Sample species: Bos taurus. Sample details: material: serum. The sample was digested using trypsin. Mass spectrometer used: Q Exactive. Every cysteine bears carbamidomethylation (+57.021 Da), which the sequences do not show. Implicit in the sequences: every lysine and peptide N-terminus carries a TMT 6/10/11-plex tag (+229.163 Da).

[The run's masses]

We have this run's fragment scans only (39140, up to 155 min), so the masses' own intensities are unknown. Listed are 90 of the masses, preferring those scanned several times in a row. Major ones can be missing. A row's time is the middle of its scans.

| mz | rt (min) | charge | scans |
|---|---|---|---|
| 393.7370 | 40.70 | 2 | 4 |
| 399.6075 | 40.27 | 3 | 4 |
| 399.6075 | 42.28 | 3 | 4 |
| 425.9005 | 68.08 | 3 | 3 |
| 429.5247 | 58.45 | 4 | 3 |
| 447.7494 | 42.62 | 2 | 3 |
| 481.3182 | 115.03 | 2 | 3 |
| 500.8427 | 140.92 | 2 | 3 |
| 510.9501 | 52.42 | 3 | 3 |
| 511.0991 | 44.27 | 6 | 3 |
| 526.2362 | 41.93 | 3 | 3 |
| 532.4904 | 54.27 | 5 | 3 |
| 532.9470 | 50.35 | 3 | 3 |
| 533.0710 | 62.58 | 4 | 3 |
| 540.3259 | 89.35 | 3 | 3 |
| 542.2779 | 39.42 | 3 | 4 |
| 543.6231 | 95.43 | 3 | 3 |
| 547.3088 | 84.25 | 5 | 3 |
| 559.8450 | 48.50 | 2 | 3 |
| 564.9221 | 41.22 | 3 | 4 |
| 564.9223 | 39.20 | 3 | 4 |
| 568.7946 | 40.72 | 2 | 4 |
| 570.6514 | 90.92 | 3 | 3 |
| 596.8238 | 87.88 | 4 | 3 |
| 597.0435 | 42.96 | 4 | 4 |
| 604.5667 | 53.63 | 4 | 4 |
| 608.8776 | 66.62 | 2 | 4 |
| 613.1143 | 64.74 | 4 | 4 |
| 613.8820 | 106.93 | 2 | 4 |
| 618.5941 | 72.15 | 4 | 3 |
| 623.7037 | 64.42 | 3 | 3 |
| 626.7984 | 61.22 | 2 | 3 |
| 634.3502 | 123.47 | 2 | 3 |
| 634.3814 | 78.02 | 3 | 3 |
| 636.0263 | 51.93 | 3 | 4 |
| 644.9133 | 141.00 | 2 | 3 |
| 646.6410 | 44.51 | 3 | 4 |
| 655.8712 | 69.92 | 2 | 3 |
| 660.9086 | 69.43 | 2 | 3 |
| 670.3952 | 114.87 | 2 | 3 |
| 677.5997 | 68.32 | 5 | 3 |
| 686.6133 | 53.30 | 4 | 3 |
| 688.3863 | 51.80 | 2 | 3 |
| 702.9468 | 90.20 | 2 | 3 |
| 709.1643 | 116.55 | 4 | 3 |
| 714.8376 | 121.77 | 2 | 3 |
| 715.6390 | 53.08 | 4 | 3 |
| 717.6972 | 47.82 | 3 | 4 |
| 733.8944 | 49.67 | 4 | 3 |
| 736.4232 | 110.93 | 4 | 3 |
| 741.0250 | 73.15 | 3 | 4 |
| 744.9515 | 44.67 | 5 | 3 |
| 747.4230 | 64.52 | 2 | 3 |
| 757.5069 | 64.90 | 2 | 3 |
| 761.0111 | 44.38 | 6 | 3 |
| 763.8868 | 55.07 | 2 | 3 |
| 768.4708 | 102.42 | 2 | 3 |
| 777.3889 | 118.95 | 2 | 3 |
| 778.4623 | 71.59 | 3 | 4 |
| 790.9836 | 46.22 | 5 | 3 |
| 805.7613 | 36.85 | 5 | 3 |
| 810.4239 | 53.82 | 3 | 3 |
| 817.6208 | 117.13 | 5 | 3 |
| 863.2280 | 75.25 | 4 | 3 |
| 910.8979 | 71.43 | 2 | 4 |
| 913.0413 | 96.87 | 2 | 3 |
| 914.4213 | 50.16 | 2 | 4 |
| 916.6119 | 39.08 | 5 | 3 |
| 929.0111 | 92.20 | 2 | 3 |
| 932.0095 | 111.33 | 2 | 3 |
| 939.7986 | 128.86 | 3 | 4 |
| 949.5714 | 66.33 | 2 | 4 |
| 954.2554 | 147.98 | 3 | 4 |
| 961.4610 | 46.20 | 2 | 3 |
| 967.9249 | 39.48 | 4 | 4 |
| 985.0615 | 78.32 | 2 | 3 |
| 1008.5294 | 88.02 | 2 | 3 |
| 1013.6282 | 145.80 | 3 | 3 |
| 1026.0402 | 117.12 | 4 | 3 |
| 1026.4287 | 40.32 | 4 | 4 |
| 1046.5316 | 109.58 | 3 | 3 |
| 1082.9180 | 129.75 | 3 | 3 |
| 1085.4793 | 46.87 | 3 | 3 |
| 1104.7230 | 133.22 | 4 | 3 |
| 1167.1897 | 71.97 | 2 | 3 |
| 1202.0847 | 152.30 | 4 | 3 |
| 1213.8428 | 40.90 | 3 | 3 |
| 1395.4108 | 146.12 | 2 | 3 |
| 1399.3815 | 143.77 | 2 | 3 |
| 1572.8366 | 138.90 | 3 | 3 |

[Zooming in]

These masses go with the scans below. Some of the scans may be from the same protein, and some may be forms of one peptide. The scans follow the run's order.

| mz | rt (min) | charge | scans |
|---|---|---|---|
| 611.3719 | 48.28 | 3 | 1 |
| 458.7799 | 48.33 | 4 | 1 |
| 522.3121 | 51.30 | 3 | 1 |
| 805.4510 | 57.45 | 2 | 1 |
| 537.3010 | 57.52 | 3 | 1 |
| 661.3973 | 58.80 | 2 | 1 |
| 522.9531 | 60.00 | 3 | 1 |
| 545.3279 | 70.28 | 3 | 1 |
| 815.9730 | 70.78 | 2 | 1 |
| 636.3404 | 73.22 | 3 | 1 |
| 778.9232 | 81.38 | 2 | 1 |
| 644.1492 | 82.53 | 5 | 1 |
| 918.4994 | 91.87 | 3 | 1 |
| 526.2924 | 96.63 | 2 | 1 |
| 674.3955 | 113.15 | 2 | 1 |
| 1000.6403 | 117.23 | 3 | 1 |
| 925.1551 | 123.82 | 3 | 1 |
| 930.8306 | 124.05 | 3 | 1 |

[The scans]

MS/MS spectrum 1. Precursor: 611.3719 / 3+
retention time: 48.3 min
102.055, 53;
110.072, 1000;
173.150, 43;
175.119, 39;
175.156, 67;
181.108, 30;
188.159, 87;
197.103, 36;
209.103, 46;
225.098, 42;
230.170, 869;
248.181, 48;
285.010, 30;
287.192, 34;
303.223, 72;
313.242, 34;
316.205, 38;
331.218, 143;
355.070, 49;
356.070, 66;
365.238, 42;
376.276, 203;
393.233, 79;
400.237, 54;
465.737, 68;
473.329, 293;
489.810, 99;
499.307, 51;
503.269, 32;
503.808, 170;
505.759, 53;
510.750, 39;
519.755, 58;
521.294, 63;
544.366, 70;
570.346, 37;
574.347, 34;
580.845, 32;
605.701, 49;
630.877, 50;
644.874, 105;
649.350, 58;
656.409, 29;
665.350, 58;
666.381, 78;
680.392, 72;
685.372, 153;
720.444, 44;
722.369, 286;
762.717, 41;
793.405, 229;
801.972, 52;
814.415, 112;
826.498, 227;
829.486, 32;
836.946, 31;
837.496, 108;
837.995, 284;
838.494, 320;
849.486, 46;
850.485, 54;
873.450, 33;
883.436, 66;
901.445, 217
Peptide call: YQQKPGQAPK
Certainty: 99%
Protein: Ig-like domain-containing protein (A0ABI0P604)
Peak labels: whole tag (230.170), a1 (365.238), y1 (376.276), b1 (393.233), y2 (473.329), b4++ (503.808), b2 (521.294), y3 (544.366), b6++ (580.845), parent-NH3+++ (605.701), b7++ (644.874), b3 (649.350), y8++ (656.409), b8++ (680.392), y9++ (720.444), y6 (826.498)

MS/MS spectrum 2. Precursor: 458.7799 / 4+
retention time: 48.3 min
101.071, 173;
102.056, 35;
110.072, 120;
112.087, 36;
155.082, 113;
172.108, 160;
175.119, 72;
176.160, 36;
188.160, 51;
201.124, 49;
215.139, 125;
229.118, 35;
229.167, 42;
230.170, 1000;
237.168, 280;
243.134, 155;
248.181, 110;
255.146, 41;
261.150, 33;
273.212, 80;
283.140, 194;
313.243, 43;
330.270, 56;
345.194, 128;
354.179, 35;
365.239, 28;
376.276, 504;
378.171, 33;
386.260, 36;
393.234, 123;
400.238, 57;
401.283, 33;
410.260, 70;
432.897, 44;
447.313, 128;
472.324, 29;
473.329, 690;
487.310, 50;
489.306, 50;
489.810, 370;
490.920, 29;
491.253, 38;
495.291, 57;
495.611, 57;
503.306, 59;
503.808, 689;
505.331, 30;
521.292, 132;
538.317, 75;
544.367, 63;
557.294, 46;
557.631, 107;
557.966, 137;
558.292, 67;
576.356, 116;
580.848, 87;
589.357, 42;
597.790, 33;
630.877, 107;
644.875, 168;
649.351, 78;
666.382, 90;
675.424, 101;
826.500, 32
The same neutral mass as scan 1, in a different charge state and at about the same time. Shared peaks include scan 1's b3, b4++, b6++, b7++, y1, y2, y3 and y6.
Peptide call: YQQKPGQAPK
Certainty: 99%
Protein: Ig-like domain-containing protein (A0ABI0P604)
Peak labels: Imm-Q (101.071), whole tag (230.170), y2++ (237.168), internal PGQ (283.140), internal PGQA (354.179), a1 (365.239), y1 (376.276), b1 (393.234), y2 (473.329), b4-NH3++ (495.291), b4++ (503.808), b2 (521.292), y3 (544.367), b6++ (580.848), b7++ (644.875), b3 (649.351), y6 (826.500)

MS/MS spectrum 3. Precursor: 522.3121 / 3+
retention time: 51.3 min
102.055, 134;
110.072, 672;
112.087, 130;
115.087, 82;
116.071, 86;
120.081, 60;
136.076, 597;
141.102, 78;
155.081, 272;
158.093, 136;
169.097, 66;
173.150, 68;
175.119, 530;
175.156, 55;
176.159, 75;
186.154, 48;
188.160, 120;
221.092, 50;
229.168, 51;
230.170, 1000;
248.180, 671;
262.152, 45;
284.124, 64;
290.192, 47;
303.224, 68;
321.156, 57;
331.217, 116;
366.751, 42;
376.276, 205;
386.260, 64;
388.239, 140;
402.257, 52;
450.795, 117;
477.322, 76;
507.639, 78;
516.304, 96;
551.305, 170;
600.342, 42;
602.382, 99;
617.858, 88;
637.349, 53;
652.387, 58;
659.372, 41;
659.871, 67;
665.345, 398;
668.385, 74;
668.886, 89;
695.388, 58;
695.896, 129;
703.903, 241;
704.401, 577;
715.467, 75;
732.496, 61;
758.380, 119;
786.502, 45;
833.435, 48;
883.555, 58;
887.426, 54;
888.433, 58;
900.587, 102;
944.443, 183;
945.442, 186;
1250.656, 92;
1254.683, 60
Peptide call: TGYNPALKSR
Certainty: 99%
Protein: Ig-like domain-containing protein (LOC104968484, G3N188)
Peak labels: Imm-R-NH3 (112.087), Imm-Y (136.076), y1-NH3 (158.093), y1 (175.119), whole tag (230.170), y2 (262.152), a1 (303.224), b1 (331.217), y4++ (366.751), b2 (388.239), y6++ (450.795), parent-H2O+++ (516.304), b3 (551.305), y3-NH3 (602.382), y9++ (617.858), a4 (637.349), b8++ (652.387), b4 (665.345), y4-NH3 (715.467), y4 (732.496), y5-NH3 (786.502), b6 (833.435), y6-NH3 (883.555), y6 (900.587)

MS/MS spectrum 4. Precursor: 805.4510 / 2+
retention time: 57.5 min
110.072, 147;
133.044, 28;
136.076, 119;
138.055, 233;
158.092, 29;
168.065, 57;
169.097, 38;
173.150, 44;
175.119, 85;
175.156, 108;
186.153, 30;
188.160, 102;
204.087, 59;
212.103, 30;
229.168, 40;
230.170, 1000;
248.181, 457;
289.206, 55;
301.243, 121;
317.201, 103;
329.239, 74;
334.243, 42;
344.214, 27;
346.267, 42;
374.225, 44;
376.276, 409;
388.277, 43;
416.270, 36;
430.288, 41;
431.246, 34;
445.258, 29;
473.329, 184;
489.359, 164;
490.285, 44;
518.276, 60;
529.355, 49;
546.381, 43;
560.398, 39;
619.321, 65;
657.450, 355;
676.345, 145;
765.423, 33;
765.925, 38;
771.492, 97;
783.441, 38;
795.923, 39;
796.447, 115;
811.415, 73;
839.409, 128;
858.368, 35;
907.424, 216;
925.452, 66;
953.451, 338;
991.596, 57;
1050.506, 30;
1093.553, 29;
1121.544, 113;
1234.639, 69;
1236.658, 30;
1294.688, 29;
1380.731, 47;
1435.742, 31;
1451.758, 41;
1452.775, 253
Peptide call: SGGSTGYNPALK
Certainty: 99%
Protein: Ig-like domain-containing protein (LOC104968484, G3N188)
Peak labels: Imm-Y (136.076), whole tag (230.170), a1 (289.206), b1 (317.201), b2 (374.225), y1 (376.276), b3 (431.246), y2 (489.359), a4 (490.285), b4 (518.276), y3 (560.398), b5 (619.321), y4 (657.450), b6 (676.345), y5 (771.492), parent-H2O++ (796.447), a7 (811.415), b7 (839.409), a8 (925.452), b8 (953.451), b9 (1050.506), a10 (1093.553), b10 (1121.544), b11 (1234.639)

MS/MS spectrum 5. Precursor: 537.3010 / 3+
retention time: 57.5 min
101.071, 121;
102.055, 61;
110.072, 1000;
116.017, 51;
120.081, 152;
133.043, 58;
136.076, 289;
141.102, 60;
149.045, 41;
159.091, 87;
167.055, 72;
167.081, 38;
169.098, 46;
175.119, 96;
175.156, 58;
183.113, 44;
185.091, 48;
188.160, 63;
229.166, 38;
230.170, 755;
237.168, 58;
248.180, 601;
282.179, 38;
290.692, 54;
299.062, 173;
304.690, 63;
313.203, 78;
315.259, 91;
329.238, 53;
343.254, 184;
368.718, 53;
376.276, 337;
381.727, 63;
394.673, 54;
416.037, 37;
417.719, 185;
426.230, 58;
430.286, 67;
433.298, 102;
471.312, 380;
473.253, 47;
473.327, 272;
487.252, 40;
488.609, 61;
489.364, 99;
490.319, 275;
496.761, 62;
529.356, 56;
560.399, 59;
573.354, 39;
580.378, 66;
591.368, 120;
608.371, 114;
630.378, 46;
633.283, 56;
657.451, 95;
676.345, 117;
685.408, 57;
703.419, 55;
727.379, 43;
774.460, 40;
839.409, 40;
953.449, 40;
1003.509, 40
Same neutral mass as scan 4, at another charge and at about the same time. Recurring here: scan 4's b6, b7, b8, y1, y2, y3 and y4.
Peptide call: SGGSTGYNPALK
Certainty: 70%
Protein: Ig-like domain-containing protein (LOC104968484, G3N188), if the peptide is right
Peak labels: Imm-Y (136.076), whole tag (230.170), y1 (376.276), y2 (489.364), y3 (560.399), y4 (657.451), b6 (676.345), b7 (839.409), b8 (953.449)

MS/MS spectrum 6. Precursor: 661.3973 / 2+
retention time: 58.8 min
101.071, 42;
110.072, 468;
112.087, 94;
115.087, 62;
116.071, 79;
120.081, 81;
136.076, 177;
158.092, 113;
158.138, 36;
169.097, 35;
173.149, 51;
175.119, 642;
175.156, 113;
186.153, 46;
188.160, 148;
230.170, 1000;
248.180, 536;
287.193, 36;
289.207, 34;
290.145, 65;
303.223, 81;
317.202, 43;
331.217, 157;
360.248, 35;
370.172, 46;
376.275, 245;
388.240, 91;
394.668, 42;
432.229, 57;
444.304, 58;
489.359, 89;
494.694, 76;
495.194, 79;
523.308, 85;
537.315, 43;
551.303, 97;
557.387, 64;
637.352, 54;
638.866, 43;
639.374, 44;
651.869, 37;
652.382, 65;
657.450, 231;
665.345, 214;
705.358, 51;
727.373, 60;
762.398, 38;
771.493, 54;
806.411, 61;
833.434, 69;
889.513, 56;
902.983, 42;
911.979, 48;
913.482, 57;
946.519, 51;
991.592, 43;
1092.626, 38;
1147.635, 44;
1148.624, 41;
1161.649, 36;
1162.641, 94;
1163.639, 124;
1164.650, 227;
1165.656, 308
Relative to scan 3, the neutral mass is about 243.13 Da lighter. Shared peaks include that scan's b1, b2, b3, b4 and b6. Shifted by that mass: scan 3's y4 to 489.359 (y2 here), y6 to 657.450 (y4 here).
Peptide call: TGYNPALK
Certainty: 99%
Protein: Ig-like domain-containing protein (LOC104968484, G3N188)
Peak labels: Imm-Y (136.076), whole tag (230.170), a1 (303.223), b1 (331.217), a2 (360.248), y1 (376.275), b2 (388.240), y2 (489.359), a3 (523.308), b3 (551.303), a4 (637.352), y4 (657.450), b4 (665.345), b5 (762.398), y5 (771.493), b6 (833.434), b7 (946.519)

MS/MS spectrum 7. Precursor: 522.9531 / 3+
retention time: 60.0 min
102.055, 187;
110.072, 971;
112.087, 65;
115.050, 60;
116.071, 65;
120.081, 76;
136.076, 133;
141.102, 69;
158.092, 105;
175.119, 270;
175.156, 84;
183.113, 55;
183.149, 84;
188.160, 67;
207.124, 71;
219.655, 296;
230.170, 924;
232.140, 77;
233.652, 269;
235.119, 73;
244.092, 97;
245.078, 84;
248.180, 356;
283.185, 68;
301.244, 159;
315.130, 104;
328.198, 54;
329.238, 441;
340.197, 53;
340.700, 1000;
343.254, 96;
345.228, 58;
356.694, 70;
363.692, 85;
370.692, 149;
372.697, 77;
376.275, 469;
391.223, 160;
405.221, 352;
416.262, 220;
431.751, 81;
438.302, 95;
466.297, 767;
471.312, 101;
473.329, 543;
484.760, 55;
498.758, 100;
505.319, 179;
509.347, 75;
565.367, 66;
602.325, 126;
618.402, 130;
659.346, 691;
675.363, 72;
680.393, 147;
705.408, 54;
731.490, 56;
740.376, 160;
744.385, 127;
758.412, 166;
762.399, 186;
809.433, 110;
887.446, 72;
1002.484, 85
Peptide call: VHVDEVGGEALGR
Certainty: 99%
Protein: a variant or close relative of Hemoglobin subunit beta (HBB, P02070)
Peak labels: Imm-E (102.055), Imm-H (110.072), Imm-R-NH3 (112.087), internal GG (115.050), y1-NH3 (158.092), y1 (175.119), whole tag (230.170), y2 (232.140), b2++ (233.652), internal GGE (244.092), internal DE (245.078), b3++ (283.185), a1 (301.244), internal GGEA (315.130), y3-NH3 (328.198), b1 (329.238), b4++ (340.700), b5++ (405.221), y4 (416.262), a2 (438.302), b2 (466.297), b3 (565.367), y6 (602.325), y7 (659.346), b4 (680.393), y8 (758.412), b5 (809.433), y10 (1002.484)

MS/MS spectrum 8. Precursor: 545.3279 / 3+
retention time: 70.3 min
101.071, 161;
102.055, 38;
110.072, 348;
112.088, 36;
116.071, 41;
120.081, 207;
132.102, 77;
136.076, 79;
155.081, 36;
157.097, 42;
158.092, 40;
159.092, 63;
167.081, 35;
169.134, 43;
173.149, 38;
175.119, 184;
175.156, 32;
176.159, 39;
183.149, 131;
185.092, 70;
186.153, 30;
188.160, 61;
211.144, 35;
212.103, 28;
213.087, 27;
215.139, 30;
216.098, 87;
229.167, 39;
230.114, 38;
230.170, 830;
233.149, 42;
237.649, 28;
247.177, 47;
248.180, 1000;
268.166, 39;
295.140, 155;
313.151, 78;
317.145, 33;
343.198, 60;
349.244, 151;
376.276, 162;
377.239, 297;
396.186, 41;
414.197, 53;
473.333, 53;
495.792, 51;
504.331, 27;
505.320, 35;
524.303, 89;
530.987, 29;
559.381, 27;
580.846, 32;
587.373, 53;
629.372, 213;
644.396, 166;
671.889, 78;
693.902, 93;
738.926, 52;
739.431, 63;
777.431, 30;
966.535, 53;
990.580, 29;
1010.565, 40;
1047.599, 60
Peptide call: no reliable match

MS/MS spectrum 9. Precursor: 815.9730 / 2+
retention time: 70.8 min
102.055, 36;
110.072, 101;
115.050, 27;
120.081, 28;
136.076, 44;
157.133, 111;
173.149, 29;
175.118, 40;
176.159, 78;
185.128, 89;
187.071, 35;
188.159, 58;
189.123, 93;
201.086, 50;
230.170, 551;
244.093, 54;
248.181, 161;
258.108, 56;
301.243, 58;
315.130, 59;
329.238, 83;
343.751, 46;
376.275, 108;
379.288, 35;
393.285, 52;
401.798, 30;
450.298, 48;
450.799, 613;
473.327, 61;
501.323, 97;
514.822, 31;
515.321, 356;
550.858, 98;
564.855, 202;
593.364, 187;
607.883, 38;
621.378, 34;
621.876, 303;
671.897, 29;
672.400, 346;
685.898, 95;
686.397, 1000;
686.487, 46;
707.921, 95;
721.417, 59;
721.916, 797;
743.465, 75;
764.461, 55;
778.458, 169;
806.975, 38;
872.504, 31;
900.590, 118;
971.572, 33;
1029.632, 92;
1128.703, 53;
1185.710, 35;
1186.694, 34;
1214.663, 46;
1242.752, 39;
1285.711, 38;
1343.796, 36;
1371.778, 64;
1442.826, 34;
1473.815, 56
Peptide call: VKVDEVGGEALG
Certainty: 99%
Protein: Hemoglobin subunit beta (HBB, P02070) (or a close relative)
Peak labels: Imm-E (102.055), internal GG (115.050), internal AL-CO (157.133), internal AL (185.128), internal GE (187.071), y2 (189.123), internal EA (201.086), whole tag (230.170), internal GGE (244.093), internal GEA (258.108), a1 (301.243), internal GGEA (315.130), b1 (329.238), b6++ (564.855), b7++ (593.364), b8++ (621.876), b9++ (686.397), b10++ (721.916), b11++ (778.458), parent-H2O++ (806.975), b4 (900.590), b5 (1029.632), b6 (1128.703), b8 (1242.752), a9 (1343.796), b9 (1371.778), b10 (1442.826)

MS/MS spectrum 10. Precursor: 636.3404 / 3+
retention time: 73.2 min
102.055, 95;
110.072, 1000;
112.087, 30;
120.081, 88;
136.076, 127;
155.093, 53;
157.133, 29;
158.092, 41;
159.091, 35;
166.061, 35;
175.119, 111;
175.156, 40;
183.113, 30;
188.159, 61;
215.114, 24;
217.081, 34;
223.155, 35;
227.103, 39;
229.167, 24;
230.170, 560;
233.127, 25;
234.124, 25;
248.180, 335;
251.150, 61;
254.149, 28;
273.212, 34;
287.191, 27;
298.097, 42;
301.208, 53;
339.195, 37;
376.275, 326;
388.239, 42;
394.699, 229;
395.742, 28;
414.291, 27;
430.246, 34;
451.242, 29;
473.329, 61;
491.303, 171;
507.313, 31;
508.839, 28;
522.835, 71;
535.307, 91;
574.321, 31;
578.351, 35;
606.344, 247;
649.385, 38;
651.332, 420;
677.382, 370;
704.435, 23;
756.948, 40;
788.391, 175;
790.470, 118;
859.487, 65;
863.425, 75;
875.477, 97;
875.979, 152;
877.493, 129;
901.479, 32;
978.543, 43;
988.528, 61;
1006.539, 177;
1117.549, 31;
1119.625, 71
Peptide call: GTFAALSELHCDK
Certainty: 99%
Protein: Hemoglobin subunit beta (HBB, P02070) (or a close relative)
Peak labels: Imm-E (102.055), Imm-H (110.072), Imm-F (120.081), internal SE (217.081), internal LH-CO (223.155), whole tag (230.170), internal LH (251.150), b1 (287.191), internal HC (298.097), y1 (376.275), b2 (388.239), y4++ (394.699), y5++ (451.242), y2 (491.303), a3 (507.313), b3 (535.307), a4 (578.351), b4 (606.344), a5 (649.385), y3 (651.332), b5 (677.382), y4 (788.391), b6 (790.470), b7-H2O (859.487), b7 (877.493), y5 (901.479), a8 (978.543), b8-H2O (988.528), b8 (1006.539), y7 (1117.549), b9 (1119.625)

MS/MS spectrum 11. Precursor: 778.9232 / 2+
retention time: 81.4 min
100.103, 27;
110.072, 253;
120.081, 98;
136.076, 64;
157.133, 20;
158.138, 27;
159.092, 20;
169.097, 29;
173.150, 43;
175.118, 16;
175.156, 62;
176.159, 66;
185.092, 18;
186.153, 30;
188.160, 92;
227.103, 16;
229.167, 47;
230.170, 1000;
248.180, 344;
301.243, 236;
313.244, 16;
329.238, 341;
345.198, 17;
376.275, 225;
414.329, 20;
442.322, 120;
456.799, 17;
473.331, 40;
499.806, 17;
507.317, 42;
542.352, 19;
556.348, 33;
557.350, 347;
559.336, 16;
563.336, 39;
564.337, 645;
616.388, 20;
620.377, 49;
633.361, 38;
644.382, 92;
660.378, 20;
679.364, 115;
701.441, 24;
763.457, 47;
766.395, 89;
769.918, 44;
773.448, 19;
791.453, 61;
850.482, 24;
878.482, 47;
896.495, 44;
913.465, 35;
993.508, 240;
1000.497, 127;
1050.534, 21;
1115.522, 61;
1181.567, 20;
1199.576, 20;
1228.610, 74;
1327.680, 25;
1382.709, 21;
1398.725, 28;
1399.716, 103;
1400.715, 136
Peptide call: VLDSFSN[+0.9840]GMK
Certainty: 99%
Protein: Hemoglobin subunit beta (HBB, P02070) (or a close relative)
Peak labels: Imm-F (120.081), whole tag (230.170), a1 (301.243), b1 (329.238), y1 (376.275), a2 (414.329), b2 (442.322), y2 (507.317), b3 (557.350), y3 (564.337), a4 (616.388), b4 (644.382), y4 (679.364), a5 (763.457), y5 (766.395), parent-H2O++ (769.918), b5 (791.453), a6 (850.482), b6 (878.482), y6 (913.465), b7 (993.508), y7 (1000.497), b8 (1050.534), y8 (1115.522), b9 (1181.567), y9 (1228.610)

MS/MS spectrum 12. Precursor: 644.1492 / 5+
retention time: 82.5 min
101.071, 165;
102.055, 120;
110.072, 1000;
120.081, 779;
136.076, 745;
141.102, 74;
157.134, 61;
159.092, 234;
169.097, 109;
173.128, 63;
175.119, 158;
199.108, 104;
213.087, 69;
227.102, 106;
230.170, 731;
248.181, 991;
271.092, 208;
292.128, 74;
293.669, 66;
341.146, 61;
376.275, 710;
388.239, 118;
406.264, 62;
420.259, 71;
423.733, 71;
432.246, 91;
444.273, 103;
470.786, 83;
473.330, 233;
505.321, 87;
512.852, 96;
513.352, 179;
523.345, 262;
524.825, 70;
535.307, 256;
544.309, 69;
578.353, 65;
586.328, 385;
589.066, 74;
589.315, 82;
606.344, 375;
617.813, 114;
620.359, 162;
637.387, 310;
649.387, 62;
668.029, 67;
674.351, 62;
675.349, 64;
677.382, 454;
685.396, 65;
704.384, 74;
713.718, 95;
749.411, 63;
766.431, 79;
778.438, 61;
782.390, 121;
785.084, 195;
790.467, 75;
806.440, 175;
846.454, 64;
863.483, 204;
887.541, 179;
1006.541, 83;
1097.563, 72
Peptide call: GTFAALSELHCDKLHVDPENFK at M+1
Certainty: 99%
Protein: Hemoglobin subunit beta (HBB, P02070) (or a close relative)
Peak labels: Imm-E (102.055), Imm-H (110.072), Imm-F (120.081), internal PE-CO (199.108), internal DP (213.087), internal PE (227.102), whole tag (230.170), internal PEN (341.146), y1 (376.275), b2 (388.239), y5-NH3++ (423.733), y5++ (432.246), y2 (523.345), b3 (535.307), a4 (578.353), b4 (606.344), y3-NH3 (620.359), y3 (637.387), a5 (649.387), b14+++ (668.029), b5 (677.382), b15+++ (713.718), y4 (766.431), b17+++ (785.084), b6 (790.467), y5-NH3 (846.454), y5 (863.483), b8 (1006.541)

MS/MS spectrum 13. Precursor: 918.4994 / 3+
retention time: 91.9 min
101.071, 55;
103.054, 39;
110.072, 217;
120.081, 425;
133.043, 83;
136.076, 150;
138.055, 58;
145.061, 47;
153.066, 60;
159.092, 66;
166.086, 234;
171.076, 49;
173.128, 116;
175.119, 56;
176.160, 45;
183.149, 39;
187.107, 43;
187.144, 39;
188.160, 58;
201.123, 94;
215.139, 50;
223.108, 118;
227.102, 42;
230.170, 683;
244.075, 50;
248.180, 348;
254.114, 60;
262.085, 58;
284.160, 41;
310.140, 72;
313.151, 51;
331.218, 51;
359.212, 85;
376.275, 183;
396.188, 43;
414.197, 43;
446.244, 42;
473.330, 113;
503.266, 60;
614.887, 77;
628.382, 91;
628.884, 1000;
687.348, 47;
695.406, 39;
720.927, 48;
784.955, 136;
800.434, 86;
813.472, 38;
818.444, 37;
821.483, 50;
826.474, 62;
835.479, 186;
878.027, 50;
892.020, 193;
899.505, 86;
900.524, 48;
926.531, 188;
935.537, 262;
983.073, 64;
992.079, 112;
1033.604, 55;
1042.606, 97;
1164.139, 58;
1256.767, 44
Peptide call: ESGPSLVKPSQTLSLTCTVSGF
Certainty: 99%
Protein: Ig-like domain-containing protein (LOC104968484, G3N188)
Peak labels: Imm-Q (101.071), Imm-F (120.081), Imm-C(cam) (133.043), internal SG (145.061), y1 (166.086), internal SL-CO (173.128), internal VS (187.107), internal TL-CO (187.144), internal SL (201.123), internal TL (215.139), y2 (223.108), whole tag (230.170), internal TC-H2O (244.075), internal TC (262.085), y3 (310.140), internal PSQ (313.151), a1 (331.218), b1 (359.212), internal PSQT (414.197), b2 (446.244), b3 (503.266), b8++ (628.884), b5 (687.348), b10++ (720.927), b11++ (784.955), b6 (800.434), b12-H2O++ (826.474), b12++ (835.479), b13++ (892.020), b7 (899.505), b14-H2O++ (926.531), b14++ (935.537), b15-H2O++ (983.073), b15++ (992.079), b16-H2O++ (1033.604), b16++ (1042.606), b18-H2O++ (1164.139), b8 (1256.767)

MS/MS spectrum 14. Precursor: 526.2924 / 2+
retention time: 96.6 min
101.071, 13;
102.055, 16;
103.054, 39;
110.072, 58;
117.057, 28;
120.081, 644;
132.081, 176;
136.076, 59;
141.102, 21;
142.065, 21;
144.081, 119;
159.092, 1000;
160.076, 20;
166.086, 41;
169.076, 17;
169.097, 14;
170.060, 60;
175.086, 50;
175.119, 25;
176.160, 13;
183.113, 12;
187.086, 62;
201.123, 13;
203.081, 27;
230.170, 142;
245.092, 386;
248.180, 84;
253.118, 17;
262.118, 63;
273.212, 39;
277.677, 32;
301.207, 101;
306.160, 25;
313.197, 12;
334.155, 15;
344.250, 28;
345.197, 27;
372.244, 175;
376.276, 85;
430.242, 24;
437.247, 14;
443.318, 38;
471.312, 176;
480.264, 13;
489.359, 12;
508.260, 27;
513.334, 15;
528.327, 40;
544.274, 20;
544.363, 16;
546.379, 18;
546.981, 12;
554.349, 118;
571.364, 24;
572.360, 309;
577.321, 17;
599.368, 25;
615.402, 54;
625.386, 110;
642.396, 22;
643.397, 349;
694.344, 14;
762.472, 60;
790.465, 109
Peptide call: AAVTAFWG
Certainty: 98%
Protein: Hemoglobin subunit beta (HBB, P02070) (or a close relative)
Peak labels: Imm-F (120.081), Imm-W (159.092), internal VT-H2O (183.113), internal VT (201.123), whole tag (230.170), y2 (262.118), a1 (273.212), b1 (301.207), internal FW-CO (306.160), internal FW (334.155), a2 (344.250), b2 (372.244), a3 (443.318), b3 (471.312), a4 (544.363), b4-H2O (554.349), b4 (572.360), a5 (615.402), b5-H2O (625.386), b5 (643.397), a6 (762.472), b6 (790.465)

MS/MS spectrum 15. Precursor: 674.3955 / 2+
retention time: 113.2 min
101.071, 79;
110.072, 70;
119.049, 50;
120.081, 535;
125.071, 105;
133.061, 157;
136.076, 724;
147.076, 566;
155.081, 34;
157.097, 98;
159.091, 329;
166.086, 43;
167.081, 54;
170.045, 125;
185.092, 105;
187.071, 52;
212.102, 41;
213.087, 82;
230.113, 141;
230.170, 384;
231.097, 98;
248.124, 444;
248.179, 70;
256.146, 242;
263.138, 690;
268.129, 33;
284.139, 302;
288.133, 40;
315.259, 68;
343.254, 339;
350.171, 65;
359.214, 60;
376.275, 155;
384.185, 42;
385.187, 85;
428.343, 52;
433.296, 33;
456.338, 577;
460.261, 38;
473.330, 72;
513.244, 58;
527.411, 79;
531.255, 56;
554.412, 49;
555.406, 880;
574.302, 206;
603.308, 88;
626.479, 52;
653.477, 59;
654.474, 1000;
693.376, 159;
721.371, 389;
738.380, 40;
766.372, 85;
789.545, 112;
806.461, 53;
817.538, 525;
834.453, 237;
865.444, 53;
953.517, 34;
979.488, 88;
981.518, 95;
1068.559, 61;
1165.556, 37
Peptide call: LLVVYPWTQ
Certainty: 99%
Protein: Hemoglobin subunit beta (HBB, P02070) (or a close relative)
Peak labels: Imm-Q (101.071), Imm-Y (136.076), y1 (147.076), Imm-W (159.091), y2-H2O (230.113), whole tag (230.170), y2-NH3 (231.097), y2 (248.124), internal PW-CO (256.146), internal VY (263.138), internal PW (284.139), internal WT (288.133), a1 (315.259), b1 (343.254), internal PWT (385.187), a2 (428.343), b2 (456.338), y4-H2O (513.244), a3 (527.411), y4 (531.255), b3 (555.406), a4 (626.479), b4 (654.474), a5 (789.545), b5 (817.538)

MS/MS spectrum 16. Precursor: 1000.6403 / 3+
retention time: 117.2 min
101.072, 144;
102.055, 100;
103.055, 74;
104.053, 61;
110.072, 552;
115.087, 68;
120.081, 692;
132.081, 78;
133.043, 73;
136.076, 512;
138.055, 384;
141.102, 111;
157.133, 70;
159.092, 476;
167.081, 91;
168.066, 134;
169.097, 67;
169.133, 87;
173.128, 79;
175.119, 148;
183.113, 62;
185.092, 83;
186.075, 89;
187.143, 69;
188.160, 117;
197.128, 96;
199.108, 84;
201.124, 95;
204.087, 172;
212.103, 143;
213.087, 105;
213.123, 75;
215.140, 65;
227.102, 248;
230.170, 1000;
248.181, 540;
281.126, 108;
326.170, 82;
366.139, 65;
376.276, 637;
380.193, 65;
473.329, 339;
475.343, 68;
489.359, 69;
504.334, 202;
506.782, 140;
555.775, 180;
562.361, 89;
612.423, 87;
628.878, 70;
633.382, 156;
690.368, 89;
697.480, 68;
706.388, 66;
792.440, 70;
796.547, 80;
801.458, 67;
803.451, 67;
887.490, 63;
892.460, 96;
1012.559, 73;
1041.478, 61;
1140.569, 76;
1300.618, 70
Peptide call: unidentified

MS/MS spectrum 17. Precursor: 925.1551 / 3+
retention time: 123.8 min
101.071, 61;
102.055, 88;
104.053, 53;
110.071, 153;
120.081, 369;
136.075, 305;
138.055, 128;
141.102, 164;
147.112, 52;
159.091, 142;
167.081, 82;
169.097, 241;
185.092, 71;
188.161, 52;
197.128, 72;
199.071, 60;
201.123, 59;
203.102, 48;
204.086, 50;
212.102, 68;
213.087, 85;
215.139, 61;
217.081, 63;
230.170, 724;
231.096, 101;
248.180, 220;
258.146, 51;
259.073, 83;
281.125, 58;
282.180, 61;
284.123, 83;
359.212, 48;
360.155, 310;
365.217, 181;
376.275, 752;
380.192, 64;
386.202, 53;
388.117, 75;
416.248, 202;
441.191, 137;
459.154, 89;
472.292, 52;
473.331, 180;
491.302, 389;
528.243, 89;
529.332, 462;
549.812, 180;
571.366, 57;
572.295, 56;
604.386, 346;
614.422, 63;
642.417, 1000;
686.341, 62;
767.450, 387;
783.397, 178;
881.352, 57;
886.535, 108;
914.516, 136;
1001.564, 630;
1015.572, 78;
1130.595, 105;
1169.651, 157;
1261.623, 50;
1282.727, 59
Peptide call: WLIPFDPALTEMDTFYLDK
Certainty: 99%
Protein: SERPINA10 protein (SERPINA10, A5PJ69)
Peak labels: Imm-E (102.055), Imm-M (104.053), Imm-F (120.081), Imm-Y (136.075), internal PA-CO (141.102), Imm-W (159.091), internal PA (169.097), internal DP-CO (185.092), internal LT-H2O (197.128), internal DT-H2O (199.071), internal TE-CO (203.102), internal DP (213.087), internal LT (215.139), internal DT (217.081), whole tag (230.170), internal TE (231.096), internal PAL (282.180), internal DPA (284.123), internal PFD (360.155), y1 (376.275), b1 (416.248), y2 (491.302), internal PFDPA (528.243), b2 (529.332), y3 (604.386), a3 (614.422), b3 (642.417), y4 (767.450), b5 (886.535), y5 (914.516), b6 (1001.564), y6 (1015.572), y7 (1130.595), b8 (1169.651), y8 (1261.623), b9 (1282.727)

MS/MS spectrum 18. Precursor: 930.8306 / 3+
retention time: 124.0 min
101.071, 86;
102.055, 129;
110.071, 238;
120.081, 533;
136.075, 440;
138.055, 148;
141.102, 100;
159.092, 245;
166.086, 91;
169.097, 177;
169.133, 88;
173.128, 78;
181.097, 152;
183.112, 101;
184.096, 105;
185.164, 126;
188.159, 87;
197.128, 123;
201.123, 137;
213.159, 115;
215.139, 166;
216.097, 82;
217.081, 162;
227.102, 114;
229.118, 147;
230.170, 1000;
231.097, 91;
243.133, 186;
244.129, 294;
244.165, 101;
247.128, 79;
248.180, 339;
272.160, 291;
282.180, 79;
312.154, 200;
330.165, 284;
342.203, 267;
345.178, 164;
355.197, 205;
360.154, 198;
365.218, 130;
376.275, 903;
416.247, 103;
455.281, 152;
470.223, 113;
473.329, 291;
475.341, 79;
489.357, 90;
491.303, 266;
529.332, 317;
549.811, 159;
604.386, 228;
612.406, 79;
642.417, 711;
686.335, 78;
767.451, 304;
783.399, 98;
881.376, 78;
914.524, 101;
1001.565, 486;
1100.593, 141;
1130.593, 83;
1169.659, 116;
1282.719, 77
Peptide call: WLIPFDPALTEM[+15.9949]DTFYLDK at M+1
Certainty: 90%
Protein: SERPINA10 protein (SERPINA10, A5PJ69)
Peak labels: Imm-E (102.055), Imm-F (120.081), Imm-Y (136.075), Imm-W (159.092), whole tag (230.170), internal PAL (282.180), internal PFD (360.154), y1 (376.275), b1 (416.247), y2 (491.303), b2 (529.332), y3 (604.386), b3 (642.417), y4 (767.451), y5 (914.524), b6 (1001.565), y7 (1130.593), b8 (1169.659)

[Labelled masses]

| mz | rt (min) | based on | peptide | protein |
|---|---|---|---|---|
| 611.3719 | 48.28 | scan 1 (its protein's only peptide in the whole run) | YQQKPGQAPK | Ig-like domain-containing protein (A0ABI0P604) (rests on one peptide) |
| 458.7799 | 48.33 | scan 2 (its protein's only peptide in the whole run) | YQQKPGQAPK | Ig-like domain-containing protein (A0ABI0P604) (rests on one peptide) |
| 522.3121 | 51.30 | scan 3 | TGYNPALKSR | Ig-like domain-containing protein (G3N188) |
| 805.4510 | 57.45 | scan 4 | SGGSTGYNPALK | Ig-like domain-containing protein (G3N188) |
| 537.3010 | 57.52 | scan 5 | SGGSTGYNPALK (uncertain) | Ig-like domain-containing protein (G3N188), if the peptide is right |
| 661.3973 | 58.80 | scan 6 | TGYNPALK | Ig-like domain-containing protein (G3N188) |
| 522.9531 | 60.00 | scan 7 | VHVDEVGGEALGR | a variant or close relative of HBB |
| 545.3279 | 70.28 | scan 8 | unassigned | - |
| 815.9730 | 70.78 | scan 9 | VKVDEVGGEALG | HBB (or a close relative) |
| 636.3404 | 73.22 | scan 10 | GTFAALSELHCDK | HBB (or a close relative) |
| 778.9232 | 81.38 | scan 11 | VLDSFSN[+0.9840]GMK | HBB (or a close relative) |
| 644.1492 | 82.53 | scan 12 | GTFAALSELHCDKLHVDPENFK at M+1 | HBB (or a close relative) |
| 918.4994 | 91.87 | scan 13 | ESGPSLVKPSQTLSLTCTVSGF | Ig-like domain-containing protein (G3N188) |
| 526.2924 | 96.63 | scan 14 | AAVTAFWG | HBB (or a close relative) |
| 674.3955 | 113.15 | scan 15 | LLVVYPWTQ | HBB (or a close relative) |
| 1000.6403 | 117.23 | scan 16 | unassigned | - |
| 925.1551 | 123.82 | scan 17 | WLIPFDPALTEMDTFYLDK | SERPINA10 |
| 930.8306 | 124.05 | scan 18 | WLIPFDPALTEM[+15.9949]DTFYLDK at M+1 | SERPINA10 |

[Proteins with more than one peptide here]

- Scans 3, 4, 6 and 13: 4 peptides of Ig-like domain-containing protein (LOC104968484, G3N188). These scans cover residues 25-46 and 72-85 of its 216 residues. Scan 5 may belong here too.
- Scans 7, 9, 10, 11, 12, 14 and 15: 7 peptides of Hemoglobin subunit beta (HBB, P02070) or of its close relatives.